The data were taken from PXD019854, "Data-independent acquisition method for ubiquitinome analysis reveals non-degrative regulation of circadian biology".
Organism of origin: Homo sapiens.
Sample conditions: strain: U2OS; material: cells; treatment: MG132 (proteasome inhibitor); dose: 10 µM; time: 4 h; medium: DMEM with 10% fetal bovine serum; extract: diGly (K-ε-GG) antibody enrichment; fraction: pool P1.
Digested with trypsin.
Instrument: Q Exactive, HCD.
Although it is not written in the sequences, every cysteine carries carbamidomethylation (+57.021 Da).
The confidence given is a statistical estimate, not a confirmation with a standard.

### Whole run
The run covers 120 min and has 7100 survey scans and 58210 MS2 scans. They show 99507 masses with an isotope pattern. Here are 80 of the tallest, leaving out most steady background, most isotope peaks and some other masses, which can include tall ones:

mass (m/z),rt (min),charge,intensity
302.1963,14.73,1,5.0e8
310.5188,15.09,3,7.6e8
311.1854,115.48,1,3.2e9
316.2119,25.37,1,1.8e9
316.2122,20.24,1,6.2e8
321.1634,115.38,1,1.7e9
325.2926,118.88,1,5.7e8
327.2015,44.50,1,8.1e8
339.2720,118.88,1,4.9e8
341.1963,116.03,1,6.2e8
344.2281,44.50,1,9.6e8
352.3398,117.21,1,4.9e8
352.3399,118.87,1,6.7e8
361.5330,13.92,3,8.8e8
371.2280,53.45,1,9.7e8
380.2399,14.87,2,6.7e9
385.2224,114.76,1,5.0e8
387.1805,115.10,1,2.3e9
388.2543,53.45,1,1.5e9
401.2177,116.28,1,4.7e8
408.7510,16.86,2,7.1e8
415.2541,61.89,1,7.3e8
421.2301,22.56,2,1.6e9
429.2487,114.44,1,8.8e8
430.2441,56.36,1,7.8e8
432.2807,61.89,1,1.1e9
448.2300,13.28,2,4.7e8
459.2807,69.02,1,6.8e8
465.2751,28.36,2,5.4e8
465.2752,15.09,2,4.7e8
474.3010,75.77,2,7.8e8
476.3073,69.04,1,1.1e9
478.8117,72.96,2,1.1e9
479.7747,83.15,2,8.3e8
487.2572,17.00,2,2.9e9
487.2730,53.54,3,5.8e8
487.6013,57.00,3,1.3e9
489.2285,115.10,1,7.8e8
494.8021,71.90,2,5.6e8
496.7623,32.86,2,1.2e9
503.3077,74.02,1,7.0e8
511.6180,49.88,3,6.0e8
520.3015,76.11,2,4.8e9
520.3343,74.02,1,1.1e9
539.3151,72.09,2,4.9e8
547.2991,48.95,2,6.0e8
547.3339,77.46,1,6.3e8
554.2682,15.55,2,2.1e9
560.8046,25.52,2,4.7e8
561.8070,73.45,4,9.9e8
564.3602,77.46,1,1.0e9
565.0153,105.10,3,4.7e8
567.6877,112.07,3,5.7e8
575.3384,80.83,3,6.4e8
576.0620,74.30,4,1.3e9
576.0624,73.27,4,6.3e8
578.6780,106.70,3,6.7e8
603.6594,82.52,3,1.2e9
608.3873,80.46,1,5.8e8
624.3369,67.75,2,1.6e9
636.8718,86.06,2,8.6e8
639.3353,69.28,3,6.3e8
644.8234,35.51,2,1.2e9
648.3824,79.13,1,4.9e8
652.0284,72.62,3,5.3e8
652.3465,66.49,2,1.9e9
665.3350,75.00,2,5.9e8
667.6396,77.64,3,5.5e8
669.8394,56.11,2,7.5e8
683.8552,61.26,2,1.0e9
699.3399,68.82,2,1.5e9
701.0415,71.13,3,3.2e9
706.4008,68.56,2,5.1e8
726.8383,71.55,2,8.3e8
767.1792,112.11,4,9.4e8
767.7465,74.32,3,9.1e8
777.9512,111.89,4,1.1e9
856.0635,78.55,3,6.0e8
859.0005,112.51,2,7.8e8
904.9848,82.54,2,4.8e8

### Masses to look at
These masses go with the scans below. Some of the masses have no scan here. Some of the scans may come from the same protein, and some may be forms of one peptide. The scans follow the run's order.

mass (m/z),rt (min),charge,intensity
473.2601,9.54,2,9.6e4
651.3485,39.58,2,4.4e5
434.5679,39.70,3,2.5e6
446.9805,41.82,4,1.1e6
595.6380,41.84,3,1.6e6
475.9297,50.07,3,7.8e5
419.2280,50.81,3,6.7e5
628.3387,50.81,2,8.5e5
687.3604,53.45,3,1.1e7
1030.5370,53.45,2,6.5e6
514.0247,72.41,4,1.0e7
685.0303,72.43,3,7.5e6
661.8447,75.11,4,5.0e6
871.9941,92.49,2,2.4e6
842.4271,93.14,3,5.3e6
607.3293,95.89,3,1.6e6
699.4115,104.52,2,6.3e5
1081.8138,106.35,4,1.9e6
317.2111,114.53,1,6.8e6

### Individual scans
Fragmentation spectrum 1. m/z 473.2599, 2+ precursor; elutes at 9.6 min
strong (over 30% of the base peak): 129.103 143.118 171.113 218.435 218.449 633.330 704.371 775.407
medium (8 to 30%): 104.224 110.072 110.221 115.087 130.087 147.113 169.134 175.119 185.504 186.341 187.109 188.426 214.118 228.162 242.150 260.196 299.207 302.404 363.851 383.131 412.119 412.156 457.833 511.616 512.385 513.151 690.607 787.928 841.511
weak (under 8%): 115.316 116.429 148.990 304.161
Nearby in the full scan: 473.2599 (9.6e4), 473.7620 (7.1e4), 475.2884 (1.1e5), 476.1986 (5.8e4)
What each peak is: 175.119 (y1), 304.161 (y2), 633.330 (y4), 704.371 (y5), 775.407 (y6), 171.113 (b2), 242.150 (b3), 143.118 (a2)
ID: AVAASK(gg)ER (secure)

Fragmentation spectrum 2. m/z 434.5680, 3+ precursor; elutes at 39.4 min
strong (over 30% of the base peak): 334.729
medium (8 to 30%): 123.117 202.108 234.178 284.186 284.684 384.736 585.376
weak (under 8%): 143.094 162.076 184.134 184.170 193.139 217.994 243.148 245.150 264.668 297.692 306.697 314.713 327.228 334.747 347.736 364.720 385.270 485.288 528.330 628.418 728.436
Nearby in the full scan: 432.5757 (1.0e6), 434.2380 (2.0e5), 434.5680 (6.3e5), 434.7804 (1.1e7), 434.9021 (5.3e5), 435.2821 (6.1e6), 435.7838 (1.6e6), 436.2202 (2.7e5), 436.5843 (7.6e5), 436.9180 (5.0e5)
What each peak is: nothing assigned
ID: APVLK(gg)M(ox)ELDR (uncertain)

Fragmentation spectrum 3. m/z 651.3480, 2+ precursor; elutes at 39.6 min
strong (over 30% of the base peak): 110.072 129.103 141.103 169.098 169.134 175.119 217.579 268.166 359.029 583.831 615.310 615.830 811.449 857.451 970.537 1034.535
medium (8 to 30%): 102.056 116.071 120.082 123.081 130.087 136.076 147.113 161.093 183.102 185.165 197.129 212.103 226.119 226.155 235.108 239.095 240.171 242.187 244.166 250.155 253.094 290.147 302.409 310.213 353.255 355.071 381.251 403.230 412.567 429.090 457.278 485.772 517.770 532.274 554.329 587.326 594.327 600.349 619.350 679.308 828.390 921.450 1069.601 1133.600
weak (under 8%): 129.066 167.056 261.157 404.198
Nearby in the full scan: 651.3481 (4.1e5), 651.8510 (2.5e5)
What each peak is: 175.119 (y1), 290.147 (y2), 403.230 (y3), 532.274 (y4), 679.308 (y5), 921.450 (y6), 1034.535 (y7), 517.770 (y7 2+), 1133.600 (y8), 615.830 (y9 2+), 169.098 (b2), 268.166 (b3), 381.251 (b4), 615.310 (y5-CH4SO), 857.451 (y6-CH4SO), 970.537 (y7-CH4SO), 485.772 (y7-CH4SO 2+), 1069.601 (y8-CH4SO), 583.831 (y9-CH4SO 2+), 250.155 (b3-H2O), 141.103 (a2), 240.171 (a3), 353.255 (a4), 619.350 (parent-CH4SO 2+), 310.213 (internal PVL), 102.056 (E immonium)
ID: APVLK(gg)M(ox)ELDR (secure)

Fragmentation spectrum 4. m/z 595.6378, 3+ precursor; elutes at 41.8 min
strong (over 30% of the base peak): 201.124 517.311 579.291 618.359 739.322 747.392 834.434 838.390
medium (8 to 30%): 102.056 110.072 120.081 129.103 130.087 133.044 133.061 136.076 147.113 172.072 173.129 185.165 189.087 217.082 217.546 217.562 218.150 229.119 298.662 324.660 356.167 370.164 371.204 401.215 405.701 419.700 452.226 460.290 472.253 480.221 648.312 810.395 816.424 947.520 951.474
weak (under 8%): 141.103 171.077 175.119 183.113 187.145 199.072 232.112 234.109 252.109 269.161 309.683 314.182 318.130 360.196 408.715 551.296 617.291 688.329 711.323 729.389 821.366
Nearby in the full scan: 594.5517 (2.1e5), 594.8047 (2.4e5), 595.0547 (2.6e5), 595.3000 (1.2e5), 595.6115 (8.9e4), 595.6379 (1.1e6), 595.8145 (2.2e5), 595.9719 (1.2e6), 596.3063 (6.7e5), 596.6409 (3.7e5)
What each peak is: 147.113 (y1), 218.150 (y2), 460.290 (y3), 517.311 (y4), 618.359 (y5), 309.683 (y5 2+), 834.434 (y7), 947.520 (y8), 229.119 (b2), 480.221 (b4), 579.291 (b5), 739.322 (b6), 370.164 (b6 2+), 838.390 (b7), 419.700 (b7 2+), 951.474 (b8), 129.103 (y1-H2O), 130.087 (y1-NH3), 729.389 (y6-H2O), 816.424 (y7-H2O), 408.715 (y7-H2O 2+), 821.366 (b7-NH3), 201.124 (a2), 452.226 (a4), 551.296 (a5), 711.323 (a6), 810.395 (a7), 189.087 (internal SE-CO), 199.072 (internal SE-H2O), 217.082 (internal SE), 252.109 (internal NH), 314.182 (internal K(gg)A), 318.130 (internal SET), 371.204 (internal GK(gg)A), 401.215 (internal TGK(gg)), 472.253 (internal TGK(gg)A), 102.056 (E immonium), 110.072 (H immonium), 133.044 (C(cam) immonium)
ID: DLNHVCVISETGK(gg)AK (secure)

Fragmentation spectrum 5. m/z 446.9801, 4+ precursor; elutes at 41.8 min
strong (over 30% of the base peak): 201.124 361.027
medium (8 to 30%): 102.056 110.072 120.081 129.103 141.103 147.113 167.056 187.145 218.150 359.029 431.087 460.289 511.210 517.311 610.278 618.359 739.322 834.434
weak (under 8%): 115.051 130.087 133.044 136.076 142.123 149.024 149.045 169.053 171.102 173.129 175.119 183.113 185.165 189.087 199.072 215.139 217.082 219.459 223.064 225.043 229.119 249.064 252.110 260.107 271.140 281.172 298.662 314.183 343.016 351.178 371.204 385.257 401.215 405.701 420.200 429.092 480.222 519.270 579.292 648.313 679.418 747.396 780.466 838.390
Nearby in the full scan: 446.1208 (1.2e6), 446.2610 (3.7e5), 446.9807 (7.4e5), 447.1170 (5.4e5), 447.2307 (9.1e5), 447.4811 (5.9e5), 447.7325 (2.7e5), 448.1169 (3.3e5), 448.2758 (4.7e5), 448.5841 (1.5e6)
Same neutral mass as scan 4, in a different charge state and at about the same time. Shared peaks include that scan's b6, b7, y1, y2, y3, y4, y5 and y7.
What each peak is: 147.113 (y1), 218.150 (y2), 460.289 (y3), 517.311 (y4), 618.359 (y5), 747.396 (y6), 834.434 (y7), 229.119 (b2), 480.222 (b4), 579.292 (b5), 739.322 (b6), 838.390 (b7), 129.103 (y1-H2O), 130.087 (y1-NH3), 201.124 (a2), 351.178 (internal NHV), 371.204 (internal GK(gg)A), 401.215 (internal TGK(gg)), 511.210 (internal NHVC), 102.056 (E immonium), 110.072 (H immonium), 133.044 (C(cam) immonium)
ID: DLNHVCVISETGK(gg)AK (secure)

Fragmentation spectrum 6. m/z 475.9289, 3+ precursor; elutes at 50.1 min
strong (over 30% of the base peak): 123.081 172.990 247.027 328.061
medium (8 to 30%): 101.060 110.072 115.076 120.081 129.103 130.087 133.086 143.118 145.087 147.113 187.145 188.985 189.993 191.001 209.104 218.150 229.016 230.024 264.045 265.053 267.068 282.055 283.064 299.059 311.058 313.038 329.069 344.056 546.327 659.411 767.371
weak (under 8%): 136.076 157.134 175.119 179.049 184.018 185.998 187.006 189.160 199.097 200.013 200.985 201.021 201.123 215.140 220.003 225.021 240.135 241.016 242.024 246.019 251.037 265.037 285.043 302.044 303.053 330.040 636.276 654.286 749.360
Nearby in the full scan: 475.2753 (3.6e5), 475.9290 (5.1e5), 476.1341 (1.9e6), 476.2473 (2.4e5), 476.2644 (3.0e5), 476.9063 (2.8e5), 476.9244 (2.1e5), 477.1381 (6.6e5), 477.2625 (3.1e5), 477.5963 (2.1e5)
What each peak is: 147.113 (y1), 218.150 (y2), 546.327 (y6), 659.411 (y7), 654.286 (b6), 767.371 (b7), 129.103 (y1-H2O), 130.087 (y1-NH3), 201.123 (y2-NH3), 636.276 (b6-H2O), 749.360 (b7-H2O), 110.072 (H immonium)
ID: GQHTETLLAGSLAK (probable)

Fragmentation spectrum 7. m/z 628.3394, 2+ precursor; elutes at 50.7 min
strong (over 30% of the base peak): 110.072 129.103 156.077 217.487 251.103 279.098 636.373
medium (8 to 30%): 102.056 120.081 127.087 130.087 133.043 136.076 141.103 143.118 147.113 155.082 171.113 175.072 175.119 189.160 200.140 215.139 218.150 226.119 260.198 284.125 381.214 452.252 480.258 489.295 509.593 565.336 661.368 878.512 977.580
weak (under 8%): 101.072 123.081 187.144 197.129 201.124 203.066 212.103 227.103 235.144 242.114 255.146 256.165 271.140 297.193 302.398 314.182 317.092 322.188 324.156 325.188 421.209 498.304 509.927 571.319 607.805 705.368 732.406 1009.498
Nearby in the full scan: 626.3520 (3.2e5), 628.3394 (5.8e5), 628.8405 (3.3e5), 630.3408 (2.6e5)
What each peak is: 147.113 (y1), 218.150 (y2), 381.214 (y3), 452.252 (y4), 565.336 (y5), 636.373 (y6), 878.512 (y7), 977.580 (y8), 489.295 (y8 2+), 279.098 (b2), 129.103 (y1-H2O), 130.087 (y1-NH3), 200.140 (y2-H2O), 201.124 (y2-NH3), 251.103 (a2), 256.165 (internal ALA), 314.182 (internal K(gg)A), 498.304 (internal K(gg)ALA), 136.076 (Y immonium)
ID: DYVK(gg)ALAYAK (secure)

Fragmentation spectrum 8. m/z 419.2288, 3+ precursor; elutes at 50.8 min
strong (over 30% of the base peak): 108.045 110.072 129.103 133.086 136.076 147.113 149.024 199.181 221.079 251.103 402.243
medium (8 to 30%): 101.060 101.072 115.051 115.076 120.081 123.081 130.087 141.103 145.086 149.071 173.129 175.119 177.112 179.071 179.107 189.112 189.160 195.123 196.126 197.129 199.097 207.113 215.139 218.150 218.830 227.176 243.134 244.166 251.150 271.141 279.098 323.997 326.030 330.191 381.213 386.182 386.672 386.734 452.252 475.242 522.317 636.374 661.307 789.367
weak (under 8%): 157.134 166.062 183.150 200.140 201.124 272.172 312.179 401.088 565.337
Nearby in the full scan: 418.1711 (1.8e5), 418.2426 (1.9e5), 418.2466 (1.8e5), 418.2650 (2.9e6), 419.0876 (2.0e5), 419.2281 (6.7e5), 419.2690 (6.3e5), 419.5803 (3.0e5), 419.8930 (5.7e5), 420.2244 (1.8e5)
The same neutral mass as scan 7, in a different charge state and at about the same time. The peaks in common include that scan's b2, y1, y2, y3, y4, y5 and y6.
What each peak is: 147.113 (y1), 218.150 (y2), 381.213 (y3), 452.252 (y4), 565.337 (y5), 636.374 (y6), 279.098 (b2), 129.103 (y1-H2O), 130.087 (y1-NH3), 200.140 (y2-H2O), 201.124 (y2-NH3), 251.103 (a2), 136.076 (Y immonium)
ID: DYVK(gg)ALAYAK (secure)

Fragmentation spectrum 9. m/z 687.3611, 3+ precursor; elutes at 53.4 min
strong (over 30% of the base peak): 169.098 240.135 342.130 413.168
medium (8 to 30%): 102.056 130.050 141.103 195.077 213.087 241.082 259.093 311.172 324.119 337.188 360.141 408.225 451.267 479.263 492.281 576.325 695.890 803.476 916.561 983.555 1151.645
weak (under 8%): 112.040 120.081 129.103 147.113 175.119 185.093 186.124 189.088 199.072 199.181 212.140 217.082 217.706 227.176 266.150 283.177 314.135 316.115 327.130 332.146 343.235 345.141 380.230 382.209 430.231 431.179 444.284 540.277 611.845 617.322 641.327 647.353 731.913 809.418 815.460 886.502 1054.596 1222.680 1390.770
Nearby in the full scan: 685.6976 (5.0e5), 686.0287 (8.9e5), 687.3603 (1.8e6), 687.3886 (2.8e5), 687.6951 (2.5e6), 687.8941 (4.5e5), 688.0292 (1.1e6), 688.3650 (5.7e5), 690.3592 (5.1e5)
What each peak is: 147.113 (y1), 343.235 (y3), 444.284 (y4), 815.460 (y6), 886.502 (y7), 983.555 (y8), 492.281 (y8 2+), 1054.596 (y9), 1151.645 (y10), 576.325 (y10 2+), 1222.680 (y11), 611.845 (y11 2+), 1390.770 (y13), 695.890 (y13 2+), 130.050 (b1), 259.093 (b2), 360.141 (b3), 431.179 (b4), 129.103 (y1-H2O), 241.082 (b2-H2O), 342.130 (b3-H2O), 413.168 (b4-H2O), 102.056 (a1), 332.146 (a3), 141.103 (internal AP-CO), 169.098 (internal AP), 240.135 (internal APA), 266.150 (internal PAP), 311.172 (internal APAA), 337.188 (internal PAAP), 408.225 (internal PAAPA), 479.263 (internal PAAPAA), 540.277 (internal PAEK(gg)), 641.327 (internal PAEK(gg)T)
ID: (ac)-SETAPAAPAAPAPAEK(gg)TPVK (secure)

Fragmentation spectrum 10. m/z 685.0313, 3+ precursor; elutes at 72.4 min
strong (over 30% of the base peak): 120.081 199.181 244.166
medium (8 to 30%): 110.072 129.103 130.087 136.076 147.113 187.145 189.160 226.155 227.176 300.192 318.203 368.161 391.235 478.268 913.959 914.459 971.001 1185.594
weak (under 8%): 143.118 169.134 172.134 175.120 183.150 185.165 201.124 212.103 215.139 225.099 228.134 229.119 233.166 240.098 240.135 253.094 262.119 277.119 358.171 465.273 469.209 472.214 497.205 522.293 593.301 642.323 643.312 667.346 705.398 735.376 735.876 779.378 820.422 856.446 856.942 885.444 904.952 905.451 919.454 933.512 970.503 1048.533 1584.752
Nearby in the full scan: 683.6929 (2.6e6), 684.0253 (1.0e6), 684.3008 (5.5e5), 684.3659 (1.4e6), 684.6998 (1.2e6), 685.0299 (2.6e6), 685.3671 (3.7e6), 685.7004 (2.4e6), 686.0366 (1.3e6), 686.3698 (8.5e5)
What each peak is: 147.113 (y1), 244.166 (y2), 391.235 (y3), 478.268 (y4), 705.398 (y6), 820.422 (y7), 933.512 (y8), 1048.533 (y9), 1185.594 (y10), 593.301 (y10 2+), 735.376 (y13 2+), 856.446 (y14 2+), 913.959 (y15 2+), 970.503 (y16 2+), 227.176 (b2), 129.103 (y1-H2O), 130.087 (y1-NH3), 226.155 (y2-H2O), 904.952 (y15-H2O 2+), 199.181 (a2), 201.124 (internal IS), 225.099 (internal HD-CO), 228.134 (internal NI), 229.119 (internal ID), 253.094 (internal HD), 358.171 (internal DK(gg)), 472.214 (internal DK(gg)N), 110.072 (H immonium), 120.081 (F immonium), 735.876 (y13 2+ M+1), 856.942 (y14 2+ M+1), 905.451 (y15-H2O 2+ M+1), 914.459 (y15 2+ M+1), 971.001 (y16 2+ M+1)
ID: IIDK(gg)NGIHDLDNISFPK (secure)

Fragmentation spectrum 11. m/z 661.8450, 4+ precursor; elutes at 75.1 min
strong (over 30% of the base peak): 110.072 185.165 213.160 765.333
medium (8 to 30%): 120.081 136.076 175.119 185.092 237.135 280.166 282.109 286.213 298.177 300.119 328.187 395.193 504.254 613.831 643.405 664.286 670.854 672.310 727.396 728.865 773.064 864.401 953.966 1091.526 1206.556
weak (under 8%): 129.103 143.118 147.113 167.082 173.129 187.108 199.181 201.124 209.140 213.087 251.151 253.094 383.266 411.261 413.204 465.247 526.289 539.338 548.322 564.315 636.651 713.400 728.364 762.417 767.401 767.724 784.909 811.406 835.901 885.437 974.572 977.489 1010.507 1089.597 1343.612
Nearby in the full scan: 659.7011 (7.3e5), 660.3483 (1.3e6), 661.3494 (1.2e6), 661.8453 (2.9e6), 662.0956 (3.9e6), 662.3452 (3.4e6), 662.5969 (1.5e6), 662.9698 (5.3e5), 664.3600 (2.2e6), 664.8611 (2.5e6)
What each peak is: 175.119 (y1), 504.254 (y5), 664.286 (y6), 765.333 (y7), 864.401 (y8), 977.489 (y9), 1091.526 (y10), 1206.556 (y11), 1343.612 (y12), 672.310 (y12 2+), 835.901 (y15 2+), 885.437 (y16 2+), 953.966 (y17 2+), 1010.507 (y18 2+), 773.064 (y21 3+), 811.406 (y22 3+), 213.160 (b2), 328.187 (b3), 974.572 (b9), 185.165 (a2), 167.082 (internal PS-H2O), 173.129 (internal SL-CO), 185.092 (internal PS), 201.124 (internal SL), 209.140 (internal HV-CO), 213.087 (internal DP), 237.135 (internal HV), 251.151 (internal IH), 253.094 (internal HD), 280.166 (internal PSL-H2O), 282.109 (internal DPS-H2O), 298.177 (internal PSL), 300.119 (internal DPS), 411.261 (internal PSLI), 413.204 (internal DPSL), 465.247 (internal HVEV), 548.322 (internal PSLIH), 110.072 (H immonium)
ID: IVDPSLIHVEVVHDNLVTCGNSAR (secure)

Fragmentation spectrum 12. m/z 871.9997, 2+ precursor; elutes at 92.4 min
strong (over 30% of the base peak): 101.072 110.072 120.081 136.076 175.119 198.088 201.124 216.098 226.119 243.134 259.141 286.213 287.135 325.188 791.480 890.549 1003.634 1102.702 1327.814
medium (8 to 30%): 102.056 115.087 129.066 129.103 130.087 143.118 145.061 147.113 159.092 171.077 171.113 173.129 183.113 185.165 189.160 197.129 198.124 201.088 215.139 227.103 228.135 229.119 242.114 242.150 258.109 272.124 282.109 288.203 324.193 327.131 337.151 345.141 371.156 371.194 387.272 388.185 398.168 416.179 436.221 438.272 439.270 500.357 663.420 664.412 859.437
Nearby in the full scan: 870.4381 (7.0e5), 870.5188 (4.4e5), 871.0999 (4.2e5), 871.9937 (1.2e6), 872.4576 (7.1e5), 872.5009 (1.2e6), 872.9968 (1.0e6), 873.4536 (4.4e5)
What each peak is: nothing assigned
ID: unassigned

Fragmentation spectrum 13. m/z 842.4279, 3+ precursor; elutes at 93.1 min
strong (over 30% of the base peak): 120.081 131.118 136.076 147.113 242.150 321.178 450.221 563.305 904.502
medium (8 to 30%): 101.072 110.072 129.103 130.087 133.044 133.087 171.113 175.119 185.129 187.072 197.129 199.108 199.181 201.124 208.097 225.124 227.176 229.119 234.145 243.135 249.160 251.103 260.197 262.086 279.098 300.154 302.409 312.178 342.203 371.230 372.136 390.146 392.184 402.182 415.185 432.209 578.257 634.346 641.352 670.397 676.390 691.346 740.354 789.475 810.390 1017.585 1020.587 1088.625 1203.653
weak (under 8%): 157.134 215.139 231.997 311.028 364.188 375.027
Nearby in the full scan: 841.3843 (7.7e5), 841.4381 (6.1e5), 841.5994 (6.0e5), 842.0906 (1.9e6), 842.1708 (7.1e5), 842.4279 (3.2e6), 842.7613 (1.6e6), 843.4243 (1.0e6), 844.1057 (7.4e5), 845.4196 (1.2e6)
What each peak is: 147.113 (y1), 234.145 (y2), 321.178 (y3), 450.221 (y4), 563.305 (y5), 676.390 (y6), 789.475 (y7), 904.502 (y8), 1017.585 (y9), 1088.625 (y10), 1203.653 (y11), 242.150 (b2), 402.182 (b3), 129.103 (y1-H2O), 130.087 (y1-NH3), 432.209 (y4-H2O), 225.124 (b2-NH3), 157.134 (internal AL-CO), 185.129 (internal AL), 187.072 (internal DA), 199.181 (internal LL-CO), 201.124 (internal LD-CO), 215.139 (internal IE-CO), 227.176 (internal LL), 229.119 (internal LD), 243.135 (internal IE), 251.103 (internal DY-CO), 262.086 (internal CT), 279.098 (internal DY), 300.154 (internal LDA), 342.203 (internal LDL), 372.136 (internal QCT-H2O), 390.146 (internal QCT), 392.184 (internal DYL), 415.185 (internal DALD), 578.257 (internal GK(gg)DY), 101.072 (Q immonium), 133.044 (C(cam) immonium), 136.076 (Y immonium)
ID: LQCTQGK(gg)DYLDALDLLIESSK picked at isotope +1 (secure)

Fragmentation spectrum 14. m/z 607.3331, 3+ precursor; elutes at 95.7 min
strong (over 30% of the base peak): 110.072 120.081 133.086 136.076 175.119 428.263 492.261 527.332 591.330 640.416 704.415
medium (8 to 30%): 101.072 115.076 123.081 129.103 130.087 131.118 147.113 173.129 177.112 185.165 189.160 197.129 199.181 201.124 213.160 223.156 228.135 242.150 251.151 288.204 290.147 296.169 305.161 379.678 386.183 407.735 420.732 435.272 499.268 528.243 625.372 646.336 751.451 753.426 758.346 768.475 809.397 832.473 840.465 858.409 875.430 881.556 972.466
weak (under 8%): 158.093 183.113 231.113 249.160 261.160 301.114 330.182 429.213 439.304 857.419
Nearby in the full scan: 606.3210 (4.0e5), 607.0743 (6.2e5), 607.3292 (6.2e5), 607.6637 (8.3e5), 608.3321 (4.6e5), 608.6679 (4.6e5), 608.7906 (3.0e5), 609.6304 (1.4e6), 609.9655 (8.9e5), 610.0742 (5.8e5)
What each peak is: 175.119 (y1), 288.204 (y2), 492.261 (y4), 591.330 (y5), 296.169 (y5 2+), 704.415 (y6), 832.473 (y7), 228.135 (b2), 528.243 (b5), 875.430 (b8), 158.093 (y1-NH3), 428.263 (y4-CH4SO), 527.332 (y5-CH4SO), 640.416 (y6-CH4SO), 768.475 (y7-CH4SO), 881.556 (y8-CH4SO), 758.346 (b7-H2O), 857.419 (b8-H2O), 858.409 (b8-NH3), 301.114 (internal DGQ), 101.072 (Q immonium), 120.081 (F immonium)
ID: LNDGQFTVIQLVGM(ox)LR (secure)

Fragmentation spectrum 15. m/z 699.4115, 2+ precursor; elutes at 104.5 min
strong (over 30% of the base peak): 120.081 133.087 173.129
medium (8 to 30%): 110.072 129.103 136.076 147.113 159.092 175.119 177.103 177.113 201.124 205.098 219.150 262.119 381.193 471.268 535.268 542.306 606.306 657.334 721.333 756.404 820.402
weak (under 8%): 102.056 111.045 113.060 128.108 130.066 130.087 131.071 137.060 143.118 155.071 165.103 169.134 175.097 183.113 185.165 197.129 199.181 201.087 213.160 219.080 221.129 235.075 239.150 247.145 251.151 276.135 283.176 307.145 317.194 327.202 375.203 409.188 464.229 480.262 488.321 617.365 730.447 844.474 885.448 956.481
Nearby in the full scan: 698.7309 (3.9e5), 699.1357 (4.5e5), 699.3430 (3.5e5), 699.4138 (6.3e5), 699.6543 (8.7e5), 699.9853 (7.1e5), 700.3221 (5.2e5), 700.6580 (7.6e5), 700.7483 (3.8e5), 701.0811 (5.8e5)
What each peak is: nothing assigned
ID: none found

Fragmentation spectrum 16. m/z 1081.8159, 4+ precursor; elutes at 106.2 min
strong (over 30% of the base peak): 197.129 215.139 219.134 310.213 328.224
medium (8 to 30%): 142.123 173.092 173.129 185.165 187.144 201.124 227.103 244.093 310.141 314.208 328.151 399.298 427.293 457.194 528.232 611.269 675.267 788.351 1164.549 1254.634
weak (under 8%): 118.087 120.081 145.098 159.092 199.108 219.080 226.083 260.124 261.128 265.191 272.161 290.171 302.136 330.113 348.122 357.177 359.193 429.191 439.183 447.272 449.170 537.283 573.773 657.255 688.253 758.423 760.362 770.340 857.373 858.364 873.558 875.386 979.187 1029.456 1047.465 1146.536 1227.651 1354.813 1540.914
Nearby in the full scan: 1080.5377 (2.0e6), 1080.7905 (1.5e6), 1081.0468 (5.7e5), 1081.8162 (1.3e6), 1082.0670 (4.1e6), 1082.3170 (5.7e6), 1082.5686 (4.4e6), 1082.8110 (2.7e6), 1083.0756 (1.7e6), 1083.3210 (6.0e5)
What each peak is: 118.087 (y1), 219.134 (y2), 290.171 (y3), 1164.549 (y11), 215.139 (b2), 328.224 (b3), 427.293 (b4), 873.558 (b8), 1354.813 (b13), 1540.914 (b15), 201.124 (y2-H2O), 272.161 (y3-H2O), 359.193 (y4-H2O), 1146.536 (y11-H2O), 197.129 (b2-H2O), 310.213 (b3-H2O), 187.144 (a2), 399.298 (a4), 145.098 (internal AT-CO), 173.092 (internal AT), 199.108 (internal PE-CO), 219.080 (internal AM(ox)), 226.083 (internal NE-H2O), 227.103 (internal PE), 244.093 (internal NE), 260.124 (internal SAT), 261.128 (internal M(ox)L), 302.136 (internal TEA), 310.141 (internal PET-H2O), 314.208 (internal TLV), 328.151 (internal PET), 330.113 (internal EAM(ox)-H2O), 348.122 (internal EAM(ox)), 357.177 (internal NEI), 447.272 (internal PVLH), 449.170 (internal TEAM(ox)), 457.194 (internal PETE), 528.232 (internal PETEA), 537.283 (internal K(gg)FF), 675.267 (internal PETEAM(ox)), 120.081 (F immonium)
ID: ITLVPVLHPVDGLSVK(gg)FFGLDSNQNEILPETEAM(ox)LSATV (probable)

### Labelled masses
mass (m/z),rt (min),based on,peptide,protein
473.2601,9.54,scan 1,AVAASK(gg)ER,H1-4 (or a close relative)
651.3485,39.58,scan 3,APVLK(gg)M(ox)ELDR,WDR48
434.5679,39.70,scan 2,APVLK(gg)M(ox)ELDR (uncertain),"WDR48, if the peptide is right"
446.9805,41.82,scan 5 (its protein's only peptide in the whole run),DLNHVCVISETGK(gg)AK,HPRT1 (rests on one peptide)
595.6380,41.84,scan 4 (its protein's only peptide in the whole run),DLNHVCVISETGK(gg)AK,HPRT1 (rests on one peptide)
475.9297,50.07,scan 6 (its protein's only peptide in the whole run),GQHTETLLAGSLAK,GTF2H3 (rests on one peptide)
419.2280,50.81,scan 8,DYVK(gg)ALAYAK,WDR48
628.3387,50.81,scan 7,DYVK(gg)ALAYAK,WDR48
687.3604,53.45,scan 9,(ac)-SETAPAAPAAPAPAEK(gg)TPVK,H1-4
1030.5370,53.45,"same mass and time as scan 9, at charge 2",(ac)-SETAPAAPAAPAPAEK(gg)TPVK,H1-4
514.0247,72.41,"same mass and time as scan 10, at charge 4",IIDK(gg)NGIHDLDNISFPK,PSMB2
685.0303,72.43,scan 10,IIDK(gg)NGIHDLDNISFPK,PSMB2
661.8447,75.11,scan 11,IVDPSLIHVEVVHDNLVTCGNSAR,KDM3A
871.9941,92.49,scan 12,unassigned,-
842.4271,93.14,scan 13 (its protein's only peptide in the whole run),LQCTQGK(gg)DYLDALDLLIESSK picked at isotope +1,CYP26B1 (rests on one peptide)
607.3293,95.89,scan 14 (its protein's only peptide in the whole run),LNDGQFTVIQLVGM(ox)LR,EPHB3 (or a close relative) (rests on one peptide)
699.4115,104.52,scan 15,unassigned,-
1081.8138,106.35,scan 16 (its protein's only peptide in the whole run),ITLVPVLHPVDGLSVK(gg)FFGLDSNQNEILPETEAM(ox)LSATV,CYP26B1 (rests on one peptide)
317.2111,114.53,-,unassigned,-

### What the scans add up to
- Scans 1 and 9: 2 peptides of Histone H1.4 (H1-4, P10412). These scans cover residues 2-21 and 47-54 of its 219 residues. 1 of the peptides could also come from a close relative.
- Scans 3, 7 and 8: 2 peptides of WD repeat-containing protein 48 (WDR48, Q8TAF3). These scans cover residues 118-127 and 295-304 of its 677 residues. Scan 2 may belong here too.
- Scans 13 and 16: 2 peptides of Cytochrome P450 26B1 (CYP26B1, Q9NR63). These scans cover residues 255-275 and 474-512 of its 512 residues.